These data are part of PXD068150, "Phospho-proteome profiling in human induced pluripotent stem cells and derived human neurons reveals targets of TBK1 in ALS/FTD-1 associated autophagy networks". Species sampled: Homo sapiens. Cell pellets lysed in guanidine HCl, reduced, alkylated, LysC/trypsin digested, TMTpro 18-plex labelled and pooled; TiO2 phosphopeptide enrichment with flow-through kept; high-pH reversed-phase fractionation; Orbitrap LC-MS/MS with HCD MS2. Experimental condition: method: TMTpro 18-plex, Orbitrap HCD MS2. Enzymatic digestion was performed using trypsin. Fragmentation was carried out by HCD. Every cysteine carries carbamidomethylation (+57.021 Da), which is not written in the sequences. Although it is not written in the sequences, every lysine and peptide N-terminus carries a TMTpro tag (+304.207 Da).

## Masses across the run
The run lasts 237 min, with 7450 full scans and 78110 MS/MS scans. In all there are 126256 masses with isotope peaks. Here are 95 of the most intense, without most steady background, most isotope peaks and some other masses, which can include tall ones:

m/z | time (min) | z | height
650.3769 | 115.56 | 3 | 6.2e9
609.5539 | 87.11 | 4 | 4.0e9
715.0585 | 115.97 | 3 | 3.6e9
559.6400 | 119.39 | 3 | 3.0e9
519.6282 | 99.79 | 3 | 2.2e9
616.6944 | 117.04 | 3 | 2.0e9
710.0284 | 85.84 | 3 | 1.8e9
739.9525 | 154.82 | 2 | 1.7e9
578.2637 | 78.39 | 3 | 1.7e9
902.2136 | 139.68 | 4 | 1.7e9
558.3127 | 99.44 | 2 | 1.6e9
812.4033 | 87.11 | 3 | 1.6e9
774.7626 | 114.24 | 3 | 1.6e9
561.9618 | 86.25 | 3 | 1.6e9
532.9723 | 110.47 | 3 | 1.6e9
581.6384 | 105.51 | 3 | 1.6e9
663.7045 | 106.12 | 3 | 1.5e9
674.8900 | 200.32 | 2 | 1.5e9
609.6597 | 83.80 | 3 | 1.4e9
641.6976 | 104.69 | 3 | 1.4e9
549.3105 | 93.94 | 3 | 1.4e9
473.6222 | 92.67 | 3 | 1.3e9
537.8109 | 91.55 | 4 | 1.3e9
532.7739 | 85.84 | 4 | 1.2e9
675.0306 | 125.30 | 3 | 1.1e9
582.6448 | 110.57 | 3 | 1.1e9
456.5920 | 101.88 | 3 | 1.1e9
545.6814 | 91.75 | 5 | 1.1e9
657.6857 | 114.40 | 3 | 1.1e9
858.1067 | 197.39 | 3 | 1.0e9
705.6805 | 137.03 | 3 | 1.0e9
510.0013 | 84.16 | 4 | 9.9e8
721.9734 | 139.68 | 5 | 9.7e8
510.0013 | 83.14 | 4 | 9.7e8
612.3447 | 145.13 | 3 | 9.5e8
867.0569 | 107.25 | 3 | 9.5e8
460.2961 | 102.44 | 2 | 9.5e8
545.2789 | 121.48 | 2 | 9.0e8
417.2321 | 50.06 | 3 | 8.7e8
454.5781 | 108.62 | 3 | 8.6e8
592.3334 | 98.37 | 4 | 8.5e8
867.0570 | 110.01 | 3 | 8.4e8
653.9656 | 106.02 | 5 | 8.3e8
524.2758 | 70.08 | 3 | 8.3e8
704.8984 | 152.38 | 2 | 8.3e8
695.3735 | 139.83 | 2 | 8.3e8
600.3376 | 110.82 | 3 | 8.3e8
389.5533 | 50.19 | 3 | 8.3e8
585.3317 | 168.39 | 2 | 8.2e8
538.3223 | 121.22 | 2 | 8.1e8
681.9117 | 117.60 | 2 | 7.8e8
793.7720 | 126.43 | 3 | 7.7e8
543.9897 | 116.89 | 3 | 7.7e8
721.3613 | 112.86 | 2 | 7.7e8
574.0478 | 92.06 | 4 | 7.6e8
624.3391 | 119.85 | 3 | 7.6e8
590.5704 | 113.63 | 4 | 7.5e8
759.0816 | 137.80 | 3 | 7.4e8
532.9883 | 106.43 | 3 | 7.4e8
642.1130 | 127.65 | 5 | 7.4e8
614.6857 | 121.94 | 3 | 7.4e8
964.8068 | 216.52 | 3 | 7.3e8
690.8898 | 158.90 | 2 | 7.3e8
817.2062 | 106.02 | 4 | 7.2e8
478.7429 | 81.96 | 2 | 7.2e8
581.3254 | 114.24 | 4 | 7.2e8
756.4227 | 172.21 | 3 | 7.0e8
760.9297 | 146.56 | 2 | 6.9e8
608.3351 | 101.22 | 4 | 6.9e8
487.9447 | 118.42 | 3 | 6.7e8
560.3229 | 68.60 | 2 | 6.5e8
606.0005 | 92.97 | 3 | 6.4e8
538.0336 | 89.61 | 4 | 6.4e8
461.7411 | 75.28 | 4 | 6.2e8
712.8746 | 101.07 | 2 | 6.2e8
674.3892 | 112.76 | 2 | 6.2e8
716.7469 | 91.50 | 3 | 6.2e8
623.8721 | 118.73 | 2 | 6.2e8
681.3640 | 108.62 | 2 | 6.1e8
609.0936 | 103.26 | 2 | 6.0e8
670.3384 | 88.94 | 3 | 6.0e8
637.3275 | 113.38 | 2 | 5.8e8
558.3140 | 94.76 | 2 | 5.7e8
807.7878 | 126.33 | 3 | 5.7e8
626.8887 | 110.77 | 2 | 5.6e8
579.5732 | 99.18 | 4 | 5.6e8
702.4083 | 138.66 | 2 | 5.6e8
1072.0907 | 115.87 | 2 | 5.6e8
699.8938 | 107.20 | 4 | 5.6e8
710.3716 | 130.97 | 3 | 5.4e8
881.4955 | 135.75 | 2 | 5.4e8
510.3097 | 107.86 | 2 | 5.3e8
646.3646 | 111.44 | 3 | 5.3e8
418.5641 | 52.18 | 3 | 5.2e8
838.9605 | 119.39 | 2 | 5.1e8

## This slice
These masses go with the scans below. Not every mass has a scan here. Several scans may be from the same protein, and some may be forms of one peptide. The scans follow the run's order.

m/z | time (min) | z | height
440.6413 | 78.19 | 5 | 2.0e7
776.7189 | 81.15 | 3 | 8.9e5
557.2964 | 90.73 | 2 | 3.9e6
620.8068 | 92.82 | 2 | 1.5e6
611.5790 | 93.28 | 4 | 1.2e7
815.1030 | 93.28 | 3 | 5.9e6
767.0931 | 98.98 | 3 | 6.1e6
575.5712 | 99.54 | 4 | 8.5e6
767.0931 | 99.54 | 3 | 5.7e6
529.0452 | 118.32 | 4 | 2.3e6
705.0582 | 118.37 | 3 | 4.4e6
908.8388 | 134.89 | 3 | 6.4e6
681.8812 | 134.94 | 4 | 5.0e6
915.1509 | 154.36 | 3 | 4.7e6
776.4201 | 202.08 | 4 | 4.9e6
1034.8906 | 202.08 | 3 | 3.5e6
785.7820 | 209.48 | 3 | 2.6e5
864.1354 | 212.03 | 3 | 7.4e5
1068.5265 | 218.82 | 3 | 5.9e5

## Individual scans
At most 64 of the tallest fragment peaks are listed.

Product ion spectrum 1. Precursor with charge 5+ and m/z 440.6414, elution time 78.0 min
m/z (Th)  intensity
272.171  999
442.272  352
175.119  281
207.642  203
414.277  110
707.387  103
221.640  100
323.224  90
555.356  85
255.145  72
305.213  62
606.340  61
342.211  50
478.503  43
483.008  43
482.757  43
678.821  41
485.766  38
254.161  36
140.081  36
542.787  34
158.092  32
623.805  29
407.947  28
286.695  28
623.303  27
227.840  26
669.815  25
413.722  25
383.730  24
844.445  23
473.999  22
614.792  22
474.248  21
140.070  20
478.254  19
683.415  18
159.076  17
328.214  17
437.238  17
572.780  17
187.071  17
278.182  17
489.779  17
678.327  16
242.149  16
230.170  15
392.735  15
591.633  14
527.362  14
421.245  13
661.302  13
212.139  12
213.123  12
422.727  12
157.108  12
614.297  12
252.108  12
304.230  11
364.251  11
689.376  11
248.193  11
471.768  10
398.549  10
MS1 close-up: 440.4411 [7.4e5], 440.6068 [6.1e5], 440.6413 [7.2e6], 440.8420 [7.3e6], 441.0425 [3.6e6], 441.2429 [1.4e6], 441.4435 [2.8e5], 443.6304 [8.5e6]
Ions assigned: no assignments
Matches: none found

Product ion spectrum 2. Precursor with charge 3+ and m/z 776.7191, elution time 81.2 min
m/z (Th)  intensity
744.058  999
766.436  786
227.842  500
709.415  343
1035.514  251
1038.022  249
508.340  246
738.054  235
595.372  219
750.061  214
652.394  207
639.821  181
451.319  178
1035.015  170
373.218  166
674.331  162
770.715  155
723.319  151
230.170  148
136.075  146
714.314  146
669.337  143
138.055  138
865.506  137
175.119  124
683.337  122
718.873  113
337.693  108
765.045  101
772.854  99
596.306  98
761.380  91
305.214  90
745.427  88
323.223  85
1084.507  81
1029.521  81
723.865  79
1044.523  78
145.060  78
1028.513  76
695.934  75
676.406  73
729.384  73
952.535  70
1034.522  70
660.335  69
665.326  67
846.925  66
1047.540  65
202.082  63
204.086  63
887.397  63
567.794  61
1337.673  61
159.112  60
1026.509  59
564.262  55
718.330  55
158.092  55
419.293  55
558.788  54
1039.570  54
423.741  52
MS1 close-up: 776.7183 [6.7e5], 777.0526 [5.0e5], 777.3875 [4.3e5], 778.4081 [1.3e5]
Ions assigned: 451.319 y1, 508.340 y2, 595.372 y3, 652.394 y4, 709.415 y5, 766.436 y6, 865.506 y7, 952.535 y8, 1039.570 y9, 676.406 b3, 745.427 b4-98, 373.218 b4-98^2, 423.741 b5-98^2, 1047.540 b8-98, 564.262 b8-18^2, 567.794 b9-98^2, 596.306 b10-98^2, 639.821 b11-98^2, 683.337 b12-98^2, 723.319 b12-18^2, 772.854 b13-18^2, 761.380 b14-98^2, 744.058 precursor-98^3, 770.715 precursor-18^3, 145.060 internal GS, 202.082 internal GGS, 305.214 intact tag
Matches: {"RTNS[Phospho]TGGSSGSSVGGGSGK": "highly likely, 95%"}

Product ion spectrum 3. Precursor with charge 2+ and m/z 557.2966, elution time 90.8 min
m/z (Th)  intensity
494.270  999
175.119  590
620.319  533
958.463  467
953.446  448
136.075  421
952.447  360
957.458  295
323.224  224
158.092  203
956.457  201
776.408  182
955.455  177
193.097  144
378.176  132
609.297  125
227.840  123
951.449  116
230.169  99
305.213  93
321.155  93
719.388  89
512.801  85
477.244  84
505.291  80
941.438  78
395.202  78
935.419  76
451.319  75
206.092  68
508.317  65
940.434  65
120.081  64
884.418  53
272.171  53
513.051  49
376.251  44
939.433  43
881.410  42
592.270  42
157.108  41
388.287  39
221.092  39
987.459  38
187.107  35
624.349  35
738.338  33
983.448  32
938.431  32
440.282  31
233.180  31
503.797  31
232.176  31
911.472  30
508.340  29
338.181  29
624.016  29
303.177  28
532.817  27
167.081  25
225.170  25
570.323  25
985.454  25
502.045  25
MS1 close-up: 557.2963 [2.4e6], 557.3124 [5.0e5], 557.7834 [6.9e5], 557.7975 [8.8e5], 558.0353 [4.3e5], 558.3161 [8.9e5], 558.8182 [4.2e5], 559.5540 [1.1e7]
Ions assigned: 175.119 y1, 338.181 y2, 395.202 y3, 494.270 y4, 609.297 y5, 738.338 y6, 376.251 b1, 505.291 b2, 620.319 b3, 719.388 b4, 776.408 b5, 157.108 y1-18, 158.092 y1-17, 321.155 y2-17, 378.176 y3-17, 477.244 y4-17, 592.270 y5-17, 193.097 internal GY-28, 221.092 internal GY, 136.075 Imm-Y, 305.213 intact tag
Matches: {"AEDVGYR": "almost certain, 99%"}

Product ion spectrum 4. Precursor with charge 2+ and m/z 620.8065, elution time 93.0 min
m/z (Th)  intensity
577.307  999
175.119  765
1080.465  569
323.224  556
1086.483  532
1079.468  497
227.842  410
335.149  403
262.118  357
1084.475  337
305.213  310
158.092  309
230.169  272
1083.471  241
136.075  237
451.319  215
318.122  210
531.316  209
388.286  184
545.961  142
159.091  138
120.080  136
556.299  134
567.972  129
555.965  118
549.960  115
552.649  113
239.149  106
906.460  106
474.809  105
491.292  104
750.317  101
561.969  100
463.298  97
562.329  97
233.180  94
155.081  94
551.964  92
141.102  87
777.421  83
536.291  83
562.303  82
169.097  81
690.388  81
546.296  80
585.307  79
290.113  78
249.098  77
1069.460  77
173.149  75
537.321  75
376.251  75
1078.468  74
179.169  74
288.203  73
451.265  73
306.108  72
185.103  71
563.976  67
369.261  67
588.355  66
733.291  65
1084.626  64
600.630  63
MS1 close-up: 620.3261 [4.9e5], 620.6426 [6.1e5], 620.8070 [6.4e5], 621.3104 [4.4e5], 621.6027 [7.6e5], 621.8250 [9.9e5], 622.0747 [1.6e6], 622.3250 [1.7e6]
Ions assigned: 175.119 y1, 335.149 y2, 750.317 y6, 491.292 b1, 562.329 b2, 690.388 b3, 777.421 b4, 906.460 b5, 158.092 y1-17, 318.122 y2-17, 733.291 y6-17, 463.298 a1, 159.091 Imm-W, 305.213 intact tag
Matches: {"WAQSECR": "almost certain, 99%"}

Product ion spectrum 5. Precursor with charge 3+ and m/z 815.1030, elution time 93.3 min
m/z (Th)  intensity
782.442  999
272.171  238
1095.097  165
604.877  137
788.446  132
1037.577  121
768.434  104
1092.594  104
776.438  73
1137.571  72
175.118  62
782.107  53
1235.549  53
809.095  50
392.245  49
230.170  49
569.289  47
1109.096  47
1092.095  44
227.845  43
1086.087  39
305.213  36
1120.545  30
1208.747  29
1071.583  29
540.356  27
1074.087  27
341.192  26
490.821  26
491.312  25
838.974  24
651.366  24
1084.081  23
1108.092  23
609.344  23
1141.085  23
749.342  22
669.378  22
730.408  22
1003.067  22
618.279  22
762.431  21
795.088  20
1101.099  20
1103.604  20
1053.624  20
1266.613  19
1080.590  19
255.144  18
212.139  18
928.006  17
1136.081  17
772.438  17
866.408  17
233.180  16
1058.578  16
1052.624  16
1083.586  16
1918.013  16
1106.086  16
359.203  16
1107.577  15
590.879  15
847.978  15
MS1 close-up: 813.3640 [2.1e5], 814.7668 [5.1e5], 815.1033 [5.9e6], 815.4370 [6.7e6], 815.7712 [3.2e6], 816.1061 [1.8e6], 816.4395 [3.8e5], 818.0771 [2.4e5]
Ions assigned: 175.118 y1, 272.171 y2, 749.342 y6, 1235.549 y11, 618.279 y11^2, 392.245 b1, 491.312 b2, 490.821 b4^2, 540.356 b5^2, 1208.747 b6, 604.877 b6^2, 847.978 b11^2, 1003.067 b14^2, 255.144 y2-17, 341.192 y3-98, 651.366 y6-98, 1137.571 y11-98, 569.289 y11-98^2, 1266.613 y12-98, 928.006 y15-98^2, 838.974 b11-18^2, 1037.577 b15-98^2, 782.442 precursor-98^3, 809.095 precursor-18^3, 305.213 intact tag
Matches: {"SVGKVEPSSQSPGRS[Phospho]PR": "more likely than not, 80%", "SVGKVEPSSQS[Phospho]PGRSPR": "less likely, 15%"}
These differ only in where the modification sits.

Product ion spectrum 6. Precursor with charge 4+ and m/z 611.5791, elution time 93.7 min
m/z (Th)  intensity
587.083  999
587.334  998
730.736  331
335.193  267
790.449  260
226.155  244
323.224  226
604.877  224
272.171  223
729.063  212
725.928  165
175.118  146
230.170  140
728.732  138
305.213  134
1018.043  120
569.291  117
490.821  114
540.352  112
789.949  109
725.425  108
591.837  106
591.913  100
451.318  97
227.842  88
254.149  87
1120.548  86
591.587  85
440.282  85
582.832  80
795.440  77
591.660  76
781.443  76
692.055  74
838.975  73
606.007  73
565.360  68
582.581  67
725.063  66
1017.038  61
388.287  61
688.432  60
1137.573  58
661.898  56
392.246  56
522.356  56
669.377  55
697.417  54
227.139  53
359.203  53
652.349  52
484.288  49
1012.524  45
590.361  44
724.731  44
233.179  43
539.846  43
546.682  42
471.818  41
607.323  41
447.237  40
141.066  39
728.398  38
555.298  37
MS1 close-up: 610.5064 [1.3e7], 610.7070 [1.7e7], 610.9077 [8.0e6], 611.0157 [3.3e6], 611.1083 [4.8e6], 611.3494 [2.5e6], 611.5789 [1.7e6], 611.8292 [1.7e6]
Ions assigned: 175.118 y1, 272.171 y2, 359.203 y3, 669.377 y6, 335.193 y6^2, 392.246 b1, 490.821 b4^2, 540.352 b5^2, 604.877 b6^2, 555.298 y5-17, 652.349 y6-17, 1137.573 y11-98, 569.291 y11-98^2, 838.975 b11-98^2, 587.083 precursor-98^4, 607.323 precursor-17^4, 305.213 intact tag, 587.334 precursor-98^4 M+1
Matches: {"SVGKVEPSSQS[Phospho]PGRSPR": "more likely than not, 75%", "SVGKVEPS[Phospho]SQSPGRSPR": "less likely, 10%", "SVGKVEPSS[Phospho]QSPGRSPR": "less likely, 10%"}
These differ only in where the modification sits.

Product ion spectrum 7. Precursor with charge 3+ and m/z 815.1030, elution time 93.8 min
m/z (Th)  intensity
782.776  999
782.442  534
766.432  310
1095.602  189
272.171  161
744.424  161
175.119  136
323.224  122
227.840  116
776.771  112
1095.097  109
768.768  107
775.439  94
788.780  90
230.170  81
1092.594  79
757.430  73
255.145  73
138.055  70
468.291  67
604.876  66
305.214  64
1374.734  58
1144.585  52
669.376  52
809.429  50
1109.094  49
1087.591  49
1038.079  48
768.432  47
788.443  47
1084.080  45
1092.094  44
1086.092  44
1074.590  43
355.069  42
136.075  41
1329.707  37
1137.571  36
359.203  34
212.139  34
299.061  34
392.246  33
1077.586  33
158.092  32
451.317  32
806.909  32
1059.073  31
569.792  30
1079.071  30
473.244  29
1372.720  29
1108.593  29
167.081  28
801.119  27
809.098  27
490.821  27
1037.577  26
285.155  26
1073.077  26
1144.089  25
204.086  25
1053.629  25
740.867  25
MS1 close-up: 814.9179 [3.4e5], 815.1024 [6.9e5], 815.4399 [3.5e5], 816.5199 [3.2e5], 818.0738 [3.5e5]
Ions assigned: 175.119 y1, 272.171 y2, 359.203 y3, 669.376 y6, 392.246 b1, 490.821 b4^2, 604.876 b6^2, 158.092 y1-17, 255.145 y2-17, 1137.571 y11-98, 1037.577 b15-98^2, 782.442 precursor-98^3, 809.098 precursor-18^3, 809.429 precursor-17^3, 305.214 intact tag, 782.776 precursor-98^3 M+1, 1038.079 b15-98^2 M+1
Matches: {"SVGKVEPSSQS[Phospho]PGRSPR": "more likely than not, 70%", "SVGKVEPSS[Phospho]QSPGRSPR": "less likely, 10%", "SVGKVEPS[Phospho]SQSPGRSPR": "less likely, 5%"}
These differ only in where the modification sits.

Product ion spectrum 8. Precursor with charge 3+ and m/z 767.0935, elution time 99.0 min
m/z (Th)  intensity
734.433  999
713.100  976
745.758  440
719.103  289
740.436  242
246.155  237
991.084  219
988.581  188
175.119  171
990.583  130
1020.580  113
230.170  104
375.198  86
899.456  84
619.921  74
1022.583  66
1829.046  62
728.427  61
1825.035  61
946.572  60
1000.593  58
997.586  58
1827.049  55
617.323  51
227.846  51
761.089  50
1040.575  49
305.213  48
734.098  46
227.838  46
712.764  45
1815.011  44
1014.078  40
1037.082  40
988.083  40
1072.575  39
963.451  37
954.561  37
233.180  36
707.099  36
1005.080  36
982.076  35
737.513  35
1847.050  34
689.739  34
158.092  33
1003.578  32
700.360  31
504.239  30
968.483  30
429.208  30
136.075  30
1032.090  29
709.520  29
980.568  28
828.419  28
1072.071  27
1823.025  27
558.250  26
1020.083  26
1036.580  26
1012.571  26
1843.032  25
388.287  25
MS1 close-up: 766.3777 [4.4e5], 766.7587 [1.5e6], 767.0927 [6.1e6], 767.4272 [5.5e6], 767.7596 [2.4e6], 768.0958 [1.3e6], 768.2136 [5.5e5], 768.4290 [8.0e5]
Ions assigned: 175.119 y1, 246.155 y2, 375.198 y3, 504.239 y4, 617.323 y5, 963.451 y8, 737.513 b1, 158.092 y1-17, 700.360 y6-64, 828.419 y7-64, 899.456 y8-64, 619.921 b3-98^2, 709.520 a1, 734.433 precursor-98^3, 745.758 precursor-64^3, 761.089 precursor-18^3, 305.213 intact tag
Matches: {"KKS[Phospho]AQM[Oxidation]LEEAR": "almost certain, 99%"}

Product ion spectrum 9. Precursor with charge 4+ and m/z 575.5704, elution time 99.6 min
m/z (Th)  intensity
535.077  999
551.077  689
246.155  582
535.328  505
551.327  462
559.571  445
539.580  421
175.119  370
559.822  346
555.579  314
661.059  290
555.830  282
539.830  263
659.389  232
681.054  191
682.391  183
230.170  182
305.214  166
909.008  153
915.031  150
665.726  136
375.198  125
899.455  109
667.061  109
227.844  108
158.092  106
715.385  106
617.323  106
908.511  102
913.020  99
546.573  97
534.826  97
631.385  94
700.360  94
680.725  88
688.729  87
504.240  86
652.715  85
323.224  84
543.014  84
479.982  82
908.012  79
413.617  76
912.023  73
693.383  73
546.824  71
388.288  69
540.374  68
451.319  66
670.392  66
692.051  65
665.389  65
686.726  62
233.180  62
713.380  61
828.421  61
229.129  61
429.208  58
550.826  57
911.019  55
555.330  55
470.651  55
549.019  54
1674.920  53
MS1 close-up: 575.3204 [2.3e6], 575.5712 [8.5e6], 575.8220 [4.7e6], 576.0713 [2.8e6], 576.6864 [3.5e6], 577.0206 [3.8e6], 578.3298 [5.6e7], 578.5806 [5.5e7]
Same neutral mass as scan 8, at another charge. Shared peaks include that scan's y1, y2, y3, y4 and y5.
Ions assigned: 175.119 y1, 246.155 y2, 375.198 y3, 504.240 y4, 617.323 y5, 158.092 y1-17, 229.129 y2-17, 700.360 y6-64, 828.421 y7-64, 899.455 y8-64, 551.077 precursor-98^4, 559.571 precursor-64^4, 305.214 intact tag, 551.327 precursor-98^4 M+1, 559.822 precursor-64^4 M+1
Matches: {"KKS[Phospho]AQM[Oxidation]LEEAR": "almost certain, 99%"}

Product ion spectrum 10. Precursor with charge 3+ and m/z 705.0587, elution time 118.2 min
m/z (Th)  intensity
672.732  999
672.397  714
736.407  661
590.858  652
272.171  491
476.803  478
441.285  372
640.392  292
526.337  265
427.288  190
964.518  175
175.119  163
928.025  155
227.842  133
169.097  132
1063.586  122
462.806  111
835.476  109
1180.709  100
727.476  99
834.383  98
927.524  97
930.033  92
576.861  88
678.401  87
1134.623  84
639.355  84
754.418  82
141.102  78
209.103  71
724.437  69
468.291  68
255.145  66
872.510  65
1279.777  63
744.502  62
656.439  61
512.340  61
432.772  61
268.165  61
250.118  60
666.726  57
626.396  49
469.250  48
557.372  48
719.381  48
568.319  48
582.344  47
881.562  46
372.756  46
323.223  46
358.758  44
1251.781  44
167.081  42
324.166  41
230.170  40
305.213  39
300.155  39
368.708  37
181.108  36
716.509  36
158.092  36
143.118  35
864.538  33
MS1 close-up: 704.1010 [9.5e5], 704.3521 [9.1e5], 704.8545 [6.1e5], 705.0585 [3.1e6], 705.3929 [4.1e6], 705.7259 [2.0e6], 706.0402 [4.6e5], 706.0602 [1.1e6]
Ions assigned: 175.119 y1, 272.171 y2, 834.383 y7, 744.502 b4, 372.756 b4^2, 881.562 b5, 441.285 b5^2, 476.803 b6^2, 526.337 b7^2, 1180.709 b8, 590.858 b8^2, 1279.777 b9, 640.392 b9^2, 724.437 b11^2, 158.092 y1-17, 255.145 y2-17, 469.250 y4-98, 568.319 y5-98, 639.355 y6-98, 736.407 y7-98, 368.708 y7-98^2, 835.476 y8-98, 964.518 y9-98, 1063.586 y10-98, 1134.623 y11-98, 557.372 b2-17, 656.439 b3-17, 727.476 b4-17, 864.538 b5-17, 432.772 b5-17^2, 468.291 b6-17^2, 582.344 b8-17^2, 872.510 b14-98^2, 716.509 a4, 1251.781 a9, 672.397 precursor-98^3, 141.102 internal PA-28, 169.097 internal PA, 181.108 internal AH-28, 209.103 internal AH, 268.165 internal VPA, 300.155 internal AVE, 305.213 intact tag, 672.732 precursor-98^3 M+1
Matches: {"RIVAHAVEVPAVQS[Phospho]PR": "almost certain, 99%"}

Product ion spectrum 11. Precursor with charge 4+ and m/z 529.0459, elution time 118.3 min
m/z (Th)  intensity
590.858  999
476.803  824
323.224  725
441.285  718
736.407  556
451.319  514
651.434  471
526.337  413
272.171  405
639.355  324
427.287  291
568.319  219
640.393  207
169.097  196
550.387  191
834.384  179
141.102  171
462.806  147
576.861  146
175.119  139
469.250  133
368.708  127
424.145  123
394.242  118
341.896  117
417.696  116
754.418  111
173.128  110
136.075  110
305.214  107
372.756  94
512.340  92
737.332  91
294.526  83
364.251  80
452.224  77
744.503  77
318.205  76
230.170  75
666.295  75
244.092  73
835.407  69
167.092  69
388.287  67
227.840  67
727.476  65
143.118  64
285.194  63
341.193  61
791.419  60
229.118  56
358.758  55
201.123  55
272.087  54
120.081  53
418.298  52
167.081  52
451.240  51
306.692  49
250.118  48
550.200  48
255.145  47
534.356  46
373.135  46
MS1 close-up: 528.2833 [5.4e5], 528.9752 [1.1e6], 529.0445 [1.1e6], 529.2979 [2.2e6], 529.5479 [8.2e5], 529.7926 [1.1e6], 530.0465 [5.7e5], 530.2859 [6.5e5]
Same neutral mass as scan 10, in a different charge state and at about the same time. Shared peaks include scan 10's b5^2, b6^2, b7^2, b8^2, b9^2, y1, y2 and y7.
Ions assigned: 175.119 y1, 272.171 y2, 666.295 y5, 737.332 y6, 834.384 y7, 417.696 y7^2, 744.503 b4, 372.756 b4^2, 441.285 b5^2, 294.526 b5^3, 476.803 b6^2, 318.205 b6^3, 526.337 b7^2, 590.858 b8^2, 394.242 b8^3, 640.393 b9^2, 255.145 y2-17, 341.193 y3-98, 469.250 y4-98, 550.200 y4-17, 568.319 y5-98, 639.355 y6-98, 736.407 y7-98, 368.708 y7-98^2, 727.476 b4-17, 141.102 internal PA-28, 169.097 internal PA, 201.123 internal VE-28, 229.118 internal VE, 305.214 intact tag
Matches: {"RIVAHAVEVPAVQS[Phospho]PR": "almost certain, 99%"}

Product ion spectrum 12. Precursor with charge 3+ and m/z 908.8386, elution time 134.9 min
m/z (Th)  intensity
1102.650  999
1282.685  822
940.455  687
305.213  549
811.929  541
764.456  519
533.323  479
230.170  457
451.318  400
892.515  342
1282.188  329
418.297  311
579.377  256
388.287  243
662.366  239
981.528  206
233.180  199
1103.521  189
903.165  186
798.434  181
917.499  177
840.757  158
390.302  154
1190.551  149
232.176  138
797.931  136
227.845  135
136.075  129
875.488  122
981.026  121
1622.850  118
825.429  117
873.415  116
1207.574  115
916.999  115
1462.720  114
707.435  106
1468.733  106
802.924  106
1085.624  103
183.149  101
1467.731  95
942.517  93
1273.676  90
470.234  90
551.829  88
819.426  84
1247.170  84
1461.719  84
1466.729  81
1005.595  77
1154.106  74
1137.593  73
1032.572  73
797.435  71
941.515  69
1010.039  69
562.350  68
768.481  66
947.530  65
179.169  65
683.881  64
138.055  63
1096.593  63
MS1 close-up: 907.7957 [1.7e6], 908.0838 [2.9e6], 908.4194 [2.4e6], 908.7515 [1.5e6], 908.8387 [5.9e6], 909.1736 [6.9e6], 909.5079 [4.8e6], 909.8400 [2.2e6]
Ions assigned: 451.318 y1, 579.377 y2, 707.435 y3, 764.456 y4, 892.515 y5, 1005.595 y6, 1102.650 y7, 551.829 y7^2, 1096.593 y13^2, 1154.106 y14^2, 418.297 b1, 533.323 b2, 662.366 b3, 825.429 b4, 940.455 b5, 1103.521 b6, 1190.551 b7, 1622.850 b8, 811.929 b8^2, 916.999 b10^2, 981.026 b11^2, 1137.593 b14^2, 562.350 y2-17, 875.488 y5-17, 1085.624 y7-17, 802.924 b8-18^2, 390.302 a1, 797.435 a4, 903.165 precursor-17^3, 798.434 internal DYSK, 136.075 Imm-Y, 305.213 intact tag, 917.499 b10^2 M+1, 981.528 b11^2 M+1
Matches: {"IDEYDYSKPIQGQQK": "almost certain, 99%"}

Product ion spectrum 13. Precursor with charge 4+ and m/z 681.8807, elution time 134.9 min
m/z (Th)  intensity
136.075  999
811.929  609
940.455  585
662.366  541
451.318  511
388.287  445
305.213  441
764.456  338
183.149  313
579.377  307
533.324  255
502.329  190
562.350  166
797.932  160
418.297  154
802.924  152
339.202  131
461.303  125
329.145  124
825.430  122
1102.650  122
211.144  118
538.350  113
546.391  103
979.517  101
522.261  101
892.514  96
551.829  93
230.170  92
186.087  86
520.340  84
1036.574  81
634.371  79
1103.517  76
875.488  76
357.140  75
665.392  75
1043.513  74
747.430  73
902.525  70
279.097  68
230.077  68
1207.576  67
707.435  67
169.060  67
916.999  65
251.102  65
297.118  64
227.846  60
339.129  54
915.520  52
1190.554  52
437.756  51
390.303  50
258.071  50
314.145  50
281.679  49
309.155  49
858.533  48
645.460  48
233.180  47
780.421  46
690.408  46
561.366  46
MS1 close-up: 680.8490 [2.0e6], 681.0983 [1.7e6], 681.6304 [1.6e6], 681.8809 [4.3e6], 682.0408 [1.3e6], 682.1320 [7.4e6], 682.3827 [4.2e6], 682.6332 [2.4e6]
The same neutral mass as scan 12, in a different charge state and at about the same time. The peaks in common include scan 12's b10^2, y1, y2, y3, y4, y5, y7 and y7^2.
Ions assigned: 451.318 y1, 579.377 y2, 707.435 y3, 764.456 y4, 892.514 y5, 1102.650 y7, 551.829 y7^2, 418.297 b1, 533.324 b2, 662.366 b3, 825.430 b4, 940.455 b5, 1103.517 b6, 1190.554 b7, 811.929 b8^2, 916.999 b10^2, 561.366 y2-18, 562.350 y2-17, 281.679 y2-17^2, 690.408 y3-17, 747.430 y4-17, 875.488 y5-17, 802.924 b8-18^2, 390.303 a1, 634.371 a3, 183.149 internal PI-28, 186.087 internal QG, 211.144 internal PI, 251.102 internal YS, 279.097 internal YD, 314.145 internal QGQ, 339.202 internal PIQ, 502.329 internal SK-18, 520.340 internal SK, 136.075 Imm-Y, 305.213 intact tag
Matches: {"IDEYDYSKPIQGQQK": "almost certain, 99%"}

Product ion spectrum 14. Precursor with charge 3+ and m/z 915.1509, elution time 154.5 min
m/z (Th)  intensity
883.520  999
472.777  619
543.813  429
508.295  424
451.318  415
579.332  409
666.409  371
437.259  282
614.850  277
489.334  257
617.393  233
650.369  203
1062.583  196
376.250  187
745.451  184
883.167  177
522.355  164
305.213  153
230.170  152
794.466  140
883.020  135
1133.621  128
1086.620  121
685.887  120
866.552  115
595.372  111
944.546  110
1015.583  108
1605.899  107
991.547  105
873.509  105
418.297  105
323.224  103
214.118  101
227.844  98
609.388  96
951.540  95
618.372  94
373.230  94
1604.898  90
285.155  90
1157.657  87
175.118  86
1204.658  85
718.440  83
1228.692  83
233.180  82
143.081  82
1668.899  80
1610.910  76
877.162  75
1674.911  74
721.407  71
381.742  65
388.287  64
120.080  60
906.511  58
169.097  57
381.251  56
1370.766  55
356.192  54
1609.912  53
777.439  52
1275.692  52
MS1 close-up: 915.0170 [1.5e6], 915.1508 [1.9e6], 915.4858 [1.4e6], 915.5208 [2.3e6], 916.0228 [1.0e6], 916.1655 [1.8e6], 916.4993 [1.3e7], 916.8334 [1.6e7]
Ions assigned: 451.318 y1, 522.355 y2, 609.388 y3, 666.409 y4, 794.466 y5, 418.297 b1, 489.334 b2, 617.393 b3, 745.451 b4, 873.509 b5, 944.546 b6, 1015.583 b7, 1086.620 b8, 1157.657 b9, 1228.692 b10, 1370.766 b12, 777.439 y5-17, 991.547 y7-98, 1062.583 y8-98, 1133.621 y9-98, 1204.658 y10-98, 1275.692 y11-98, 214.118 internal AAA, 285.155 internal AAAA, 305.213 intact tag
Matches: {"LAQQQAAAAAAAAAAAS[Phospho]QQGSAK": "almost certain, 99%"}

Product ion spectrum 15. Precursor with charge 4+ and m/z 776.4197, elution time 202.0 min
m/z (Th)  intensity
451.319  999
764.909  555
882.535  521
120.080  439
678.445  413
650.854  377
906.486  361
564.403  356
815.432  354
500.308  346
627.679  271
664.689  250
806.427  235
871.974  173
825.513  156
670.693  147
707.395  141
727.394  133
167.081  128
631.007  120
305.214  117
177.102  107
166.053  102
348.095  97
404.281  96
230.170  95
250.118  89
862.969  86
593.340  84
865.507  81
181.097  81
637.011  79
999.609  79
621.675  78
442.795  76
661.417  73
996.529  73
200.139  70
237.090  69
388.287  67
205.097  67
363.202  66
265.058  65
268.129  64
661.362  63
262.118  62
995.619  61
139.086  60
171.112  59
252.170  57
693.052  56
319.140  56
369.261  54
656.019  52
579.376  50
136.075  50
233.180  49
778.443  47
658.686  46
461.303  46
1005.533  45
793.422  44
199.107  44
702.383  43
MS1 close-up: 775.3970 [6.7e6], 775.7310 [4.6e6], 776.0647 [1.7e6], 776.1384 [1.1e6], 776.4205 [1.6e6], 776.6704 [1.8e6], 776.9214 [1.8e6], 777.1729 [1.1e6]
Ions assigned: 451.319 y1, 564.403 y2, 678.445 y3, 825.513 y4, 882.535 y5, 995.619 y6, 369.261 b1^2, 442.795 b2^2, 999.609 b3, 500.308 b3^2, 593.340 b5^2, 650.854 b6^2, 707.395 b7^2, 764.909 b8^2, 661.417 y3-17, 865.507 y5-17, 806.427 b9-98^2, 862.969 b10-98^2, 906.486 b11-98^2, 1005.533 b13-98^2, 171.112 internal LG, 177.102 internal GF-28, 181.097 internal PT-18, 199.107 internal PT, 205.097 internal GF, 262.118 internal FN, 319.140 internal GFN, 120.080 Imm-F, 305.214 intact tag
Matches: {"KFN[Deamidated]GEDIDT[Phospho]ISPTLGFNIK": "highly likely, 90%"}

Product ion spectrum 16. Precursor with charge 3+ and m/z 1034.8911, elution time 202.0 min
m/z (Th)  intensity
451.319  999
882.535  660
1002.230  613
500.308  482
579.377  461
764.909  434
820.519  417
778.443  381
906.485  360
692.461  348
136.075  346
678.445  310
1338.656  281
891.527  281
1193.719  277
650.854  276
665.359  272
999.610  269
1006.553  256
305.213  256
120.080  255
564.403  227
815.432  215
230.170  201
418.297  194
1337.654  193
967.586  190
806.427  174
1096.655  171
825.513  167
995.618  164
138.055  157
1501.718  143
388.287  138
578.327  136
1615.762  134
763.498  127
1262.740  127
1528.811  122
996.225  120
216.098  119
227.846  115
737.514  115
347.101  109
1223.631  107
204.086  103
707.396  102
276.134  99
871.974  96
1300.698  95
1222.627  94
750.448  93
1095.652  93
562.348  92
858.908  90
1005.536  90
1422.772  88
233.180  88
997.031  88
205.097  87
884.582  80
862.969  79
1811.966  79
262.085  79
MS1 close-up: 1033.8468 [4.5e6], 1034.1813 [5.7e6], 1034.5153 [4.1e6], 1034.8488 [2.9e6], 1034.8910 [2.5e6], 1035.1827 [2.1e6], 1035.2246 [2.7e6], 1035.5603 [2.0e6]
The same neutral mass as scan 15, at another charge and at about the same time. The peaks in common include scan 15's b7^2, b8^2, y1, y2, y3, y4, y5 and y6.
Ions assigned: 451.319 y1, 564.403 y2, 678.445 y3, 825.513 y4, 882.535 y5, 995.618 y6, 1193.719 y8, 737.514 b1, 884.582 b2, 999.610 b3, 500.308 b3^2, 1300.698 b6, 650.854 b6^2, 707.396 b7^2, 1528.811 b8, 764.909 b8^2, 1262.740 y9-18, 806.427 b9-98^2, 862.969 b10-98^2, 1811.966 b11-98, 906.485 b11-98^2, 1005.536 b13-98^2, 1002.230 precursor-98^3, 205.097 internal GF, 120.080 Imm-F, 305.213 intact tag
Matches: {"KFN[Deamidated]GEDIDT[Phospho]ISPTLGFNIK": "highly likely, 90%"}

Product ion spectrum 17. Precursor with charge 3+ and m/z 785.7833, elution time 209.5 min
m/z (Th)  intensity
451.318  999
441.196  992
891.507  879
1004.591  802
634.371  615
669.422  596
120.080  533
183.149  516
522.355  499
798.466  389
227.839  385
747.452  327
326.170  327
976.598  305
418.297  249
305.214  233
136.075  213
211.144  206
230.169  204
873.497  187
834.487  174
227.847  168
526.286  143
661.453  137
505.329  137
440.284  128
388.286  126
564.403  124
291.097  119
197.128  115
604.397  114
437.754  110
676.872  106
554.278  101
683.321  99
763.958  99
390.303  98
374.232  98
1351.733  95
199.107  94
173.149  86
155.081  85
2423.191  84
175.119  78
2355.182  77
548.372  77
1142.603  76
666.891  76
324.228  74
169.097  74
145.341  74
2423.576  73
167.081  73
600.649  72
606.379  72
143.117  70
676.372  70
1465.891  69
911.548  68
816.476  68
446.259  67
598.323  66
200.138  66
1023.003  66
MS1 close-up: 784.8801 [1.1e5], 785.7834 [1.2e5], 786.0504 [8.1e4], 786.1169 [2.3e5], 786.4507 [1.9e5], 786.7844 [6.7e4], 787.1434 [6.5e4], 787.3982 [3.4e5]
Ions assigned: 451.318 y1, 522.355 y2, 669.422 y3, 798.466 y4, 911.548 y5, 1351.733 y9, 676.372 y9^2, 418.297 b1, 505.329 b2, 634.371 b3, 747.452 b4, 834.487 b5, 891.507 b6, 1004.591 b7, 816.476 b5-18, 873.497 b6-18, 390.303 a1, 606.379 a3, 976.598 a7, 183.149 internal IP-28, 211.144 internal IP, 324.228 internal IPL, 326.170 internal PLD, 441.196 internal PLDD, 554.278 internal PLDDI, 683.321 internal PLDDIE, 120.080 Imm-F, 305.214 intact tag, 676.872 y9^2 M+1
Matches: {"LSEISGIPLDDIEFAK": "almost certain, 99%"}

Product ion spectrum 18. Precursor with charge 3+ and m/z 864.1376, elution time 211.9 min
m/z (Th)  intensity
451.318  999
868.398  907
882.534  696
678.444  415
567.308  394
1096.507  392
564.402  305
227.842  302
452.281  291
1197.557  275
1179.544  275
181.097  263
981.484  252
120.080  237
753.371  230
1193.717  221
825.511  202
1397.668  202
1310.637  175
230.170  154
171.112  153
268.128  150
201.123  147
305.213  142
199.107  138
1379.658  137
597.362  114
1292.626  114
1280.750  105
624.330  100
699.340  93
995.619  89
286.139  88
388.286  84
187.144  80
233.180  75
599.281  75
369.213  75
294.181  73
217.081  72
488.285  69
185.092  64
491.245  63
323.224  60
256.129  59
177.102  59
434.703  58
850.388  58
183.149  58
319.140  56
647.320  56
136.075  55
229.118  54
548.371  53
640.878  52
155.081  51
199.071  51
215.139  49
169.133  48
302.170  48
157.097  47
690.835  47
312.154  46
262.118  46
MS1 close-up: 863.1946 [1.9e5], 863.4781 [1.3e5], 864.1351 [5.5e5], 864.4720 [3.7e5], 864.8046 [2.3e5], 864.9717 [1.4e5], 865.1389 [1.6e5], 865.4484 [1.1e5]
Against scan 15, the neutral mass is about 512.26 Da lighter. Recurring here: scan 15's y1, y2, y3, y4, y5 and y6.
Ions assigned: 451.318 y1, 564.402 y2, 678.444 y3, 825.511 y4, 882.534 y5, 995.619 y6, 1193.717 y8, 597.362 y8^2, 1280.750 y9, 640.878 y9^2, 452.281 b1, 567.308 b2, 624.330 b3, 753.371 b4, 868.398 b5, 981.484 b6, 1096.507 b7, 1197.557 b8, 1310.637 b9, 1397.668 b10, 850.388 b5-18, 1179.544 b8-18, 1292.626 b9-18, 1379.658 b10-18, 157.097 internal SP-28, 171.112 internal LG, 181.097 internal PT-18, 185.092 internal SP, 187.144 internal TI-28, 199.071 internal DT-18, 199.107 internal PT, 201.123 internal IS, 215.139 internal TI, 217.081 internal DT, 229.118 internal DI, 262.118 internal FN, 268.128 internal SPT-18, 286.139 internal SPT, 302.170 internal TIS, 319.140 internal GFN, 369.213 internal PTLG, 120.080 Imm-F, 305.213 intact tag
Matches: {"FN[Deamidated]GEDIDTISPTLGFNIK": "almost certain, 99%"}

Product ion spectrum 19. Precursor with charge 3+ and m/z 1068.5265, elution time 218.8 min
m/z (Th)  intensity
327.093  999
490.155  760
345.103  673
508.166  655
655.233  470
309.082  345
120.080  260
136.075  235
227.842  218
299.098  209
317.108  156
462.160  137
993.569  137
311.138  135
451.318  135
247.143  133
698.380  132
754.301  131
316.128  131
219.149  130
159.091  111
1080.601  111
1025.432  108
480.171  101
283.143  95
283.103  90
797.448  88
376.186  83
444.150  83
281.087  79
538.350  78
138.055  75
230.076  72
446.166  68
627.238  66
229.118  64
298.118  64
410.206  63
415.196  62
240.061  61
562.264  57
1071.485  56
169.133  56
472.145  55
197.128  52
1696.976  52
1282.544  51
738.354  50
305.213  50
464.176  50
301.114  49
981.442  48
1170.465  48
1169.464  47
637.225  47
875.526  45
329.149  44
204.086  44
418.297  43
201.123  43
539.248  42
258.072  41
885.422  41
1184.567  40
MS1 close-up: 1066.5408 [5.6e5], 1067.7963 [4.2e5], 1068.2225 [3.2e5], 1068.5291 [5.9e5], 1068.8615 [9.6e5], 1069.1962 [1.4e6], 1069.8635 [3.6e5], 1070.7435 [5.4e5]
Ions assigned: 451.318 y1, 538.350 y2, 698.380 y3, 797.448 y4, 993.569 y6, 1080.601 y7, 1169.464 b7, 1282.544 b8, 738.354 b4-98, 885.422 b5-98, 1071.485 b7-98, 1184.567 b8-98, 120.080 Imm-F, 305.213 intact tag, 1170.465 b7 M+1
Matches: {"S[Phospho]CFGFEGLLGAEDLSGVSPVVCSK": "highly likely, 90%"}

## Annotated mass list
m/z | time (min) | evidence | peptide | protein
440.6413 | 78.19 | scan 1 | no label | -
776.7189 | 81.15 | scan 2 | RTNS[Phospho]TGGSSGSSVGGGSGK | ERC1
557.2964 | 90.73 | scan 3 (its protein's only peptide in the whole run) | AEDVGYR | UTP14A (rests on one peptide)
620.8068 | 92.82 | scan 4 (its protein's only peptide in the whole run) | WAQSECR | COG6 (rests on one peptide)
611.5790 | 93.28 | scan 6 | SVGKVEPSSQS[Phospho]PGRSPR (site uncertain) | ERC1
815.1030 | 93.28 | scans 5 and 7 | SVGKVEPSSQSPGRS[Phospho]PR (site uncertain) | ERC1
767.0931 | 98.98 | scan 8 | KKS[Phospho]AQM[Oxidation]LEEAR | ERC1
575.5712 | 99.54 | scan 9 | KKS[Phospho]AQM[Oxidation]LEEAR | ERC1
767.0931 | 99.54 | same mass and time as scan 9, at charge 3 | KKS[Phospho]AQM[Oxidation]LEEAR | ERC1
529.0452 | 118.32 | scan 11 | RIVAHAVEVPAVQS[Phospho]PR | CDCA5
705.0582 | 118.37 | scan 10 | RIVAHAVEVPAVQS[Phospho]PR | CDCA5
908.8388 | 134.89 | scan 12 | IDEYDYSKPIQGQQK | SDHA
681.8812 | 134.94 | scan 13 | IDEYDYSKPIQGQQK | SDHA
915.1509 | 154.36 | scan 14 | LAQQQAAAAAAAAAAAS[Phospho]QQGSAK | TBL1XR1
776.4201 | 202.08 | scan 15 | KFN[Deamidated]GEDIDT[Phospho]ISPTLGFNIK | ARL2
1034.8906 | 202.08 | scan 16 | KFN[Deamidated]GEDIDT[Phospho]ISPTLGFNIK | ARL2
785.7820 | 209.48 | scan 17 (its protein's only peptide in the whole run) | LSEISGIPLDDIEFAK | USP47 (rests on one peptide)
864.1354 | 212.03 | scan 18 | FN[Deamidated]GEDIDTISPTLGFNIK | ARL2
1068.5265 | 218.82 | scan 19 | S[Phospho]CFGFEGLLGAEDLSGVSPVVCSK | CDCA5

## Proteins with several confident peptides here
- Scans 2, 5, 6, 7, 8 and 9: 3 peptides of ELKS/Rab6-interacting/CAST family member 1 (ERC1, Q8IUD2). These scans cover residues 7-23, 34-52 and 805-815 of its 1116 residues.
- Scans 10, 11 and 19: 2 peptides of Sororin (CDCA5, Q96FF9). These scans cover residues 62-77 and 164-187 of its 252 residues.
- Scans 15, 16 and 18: 2 peptides of ADP-ribosylation factor-like protein 2 (ARL2, P36404). These scans cover residues 35-53 of its 184 residues.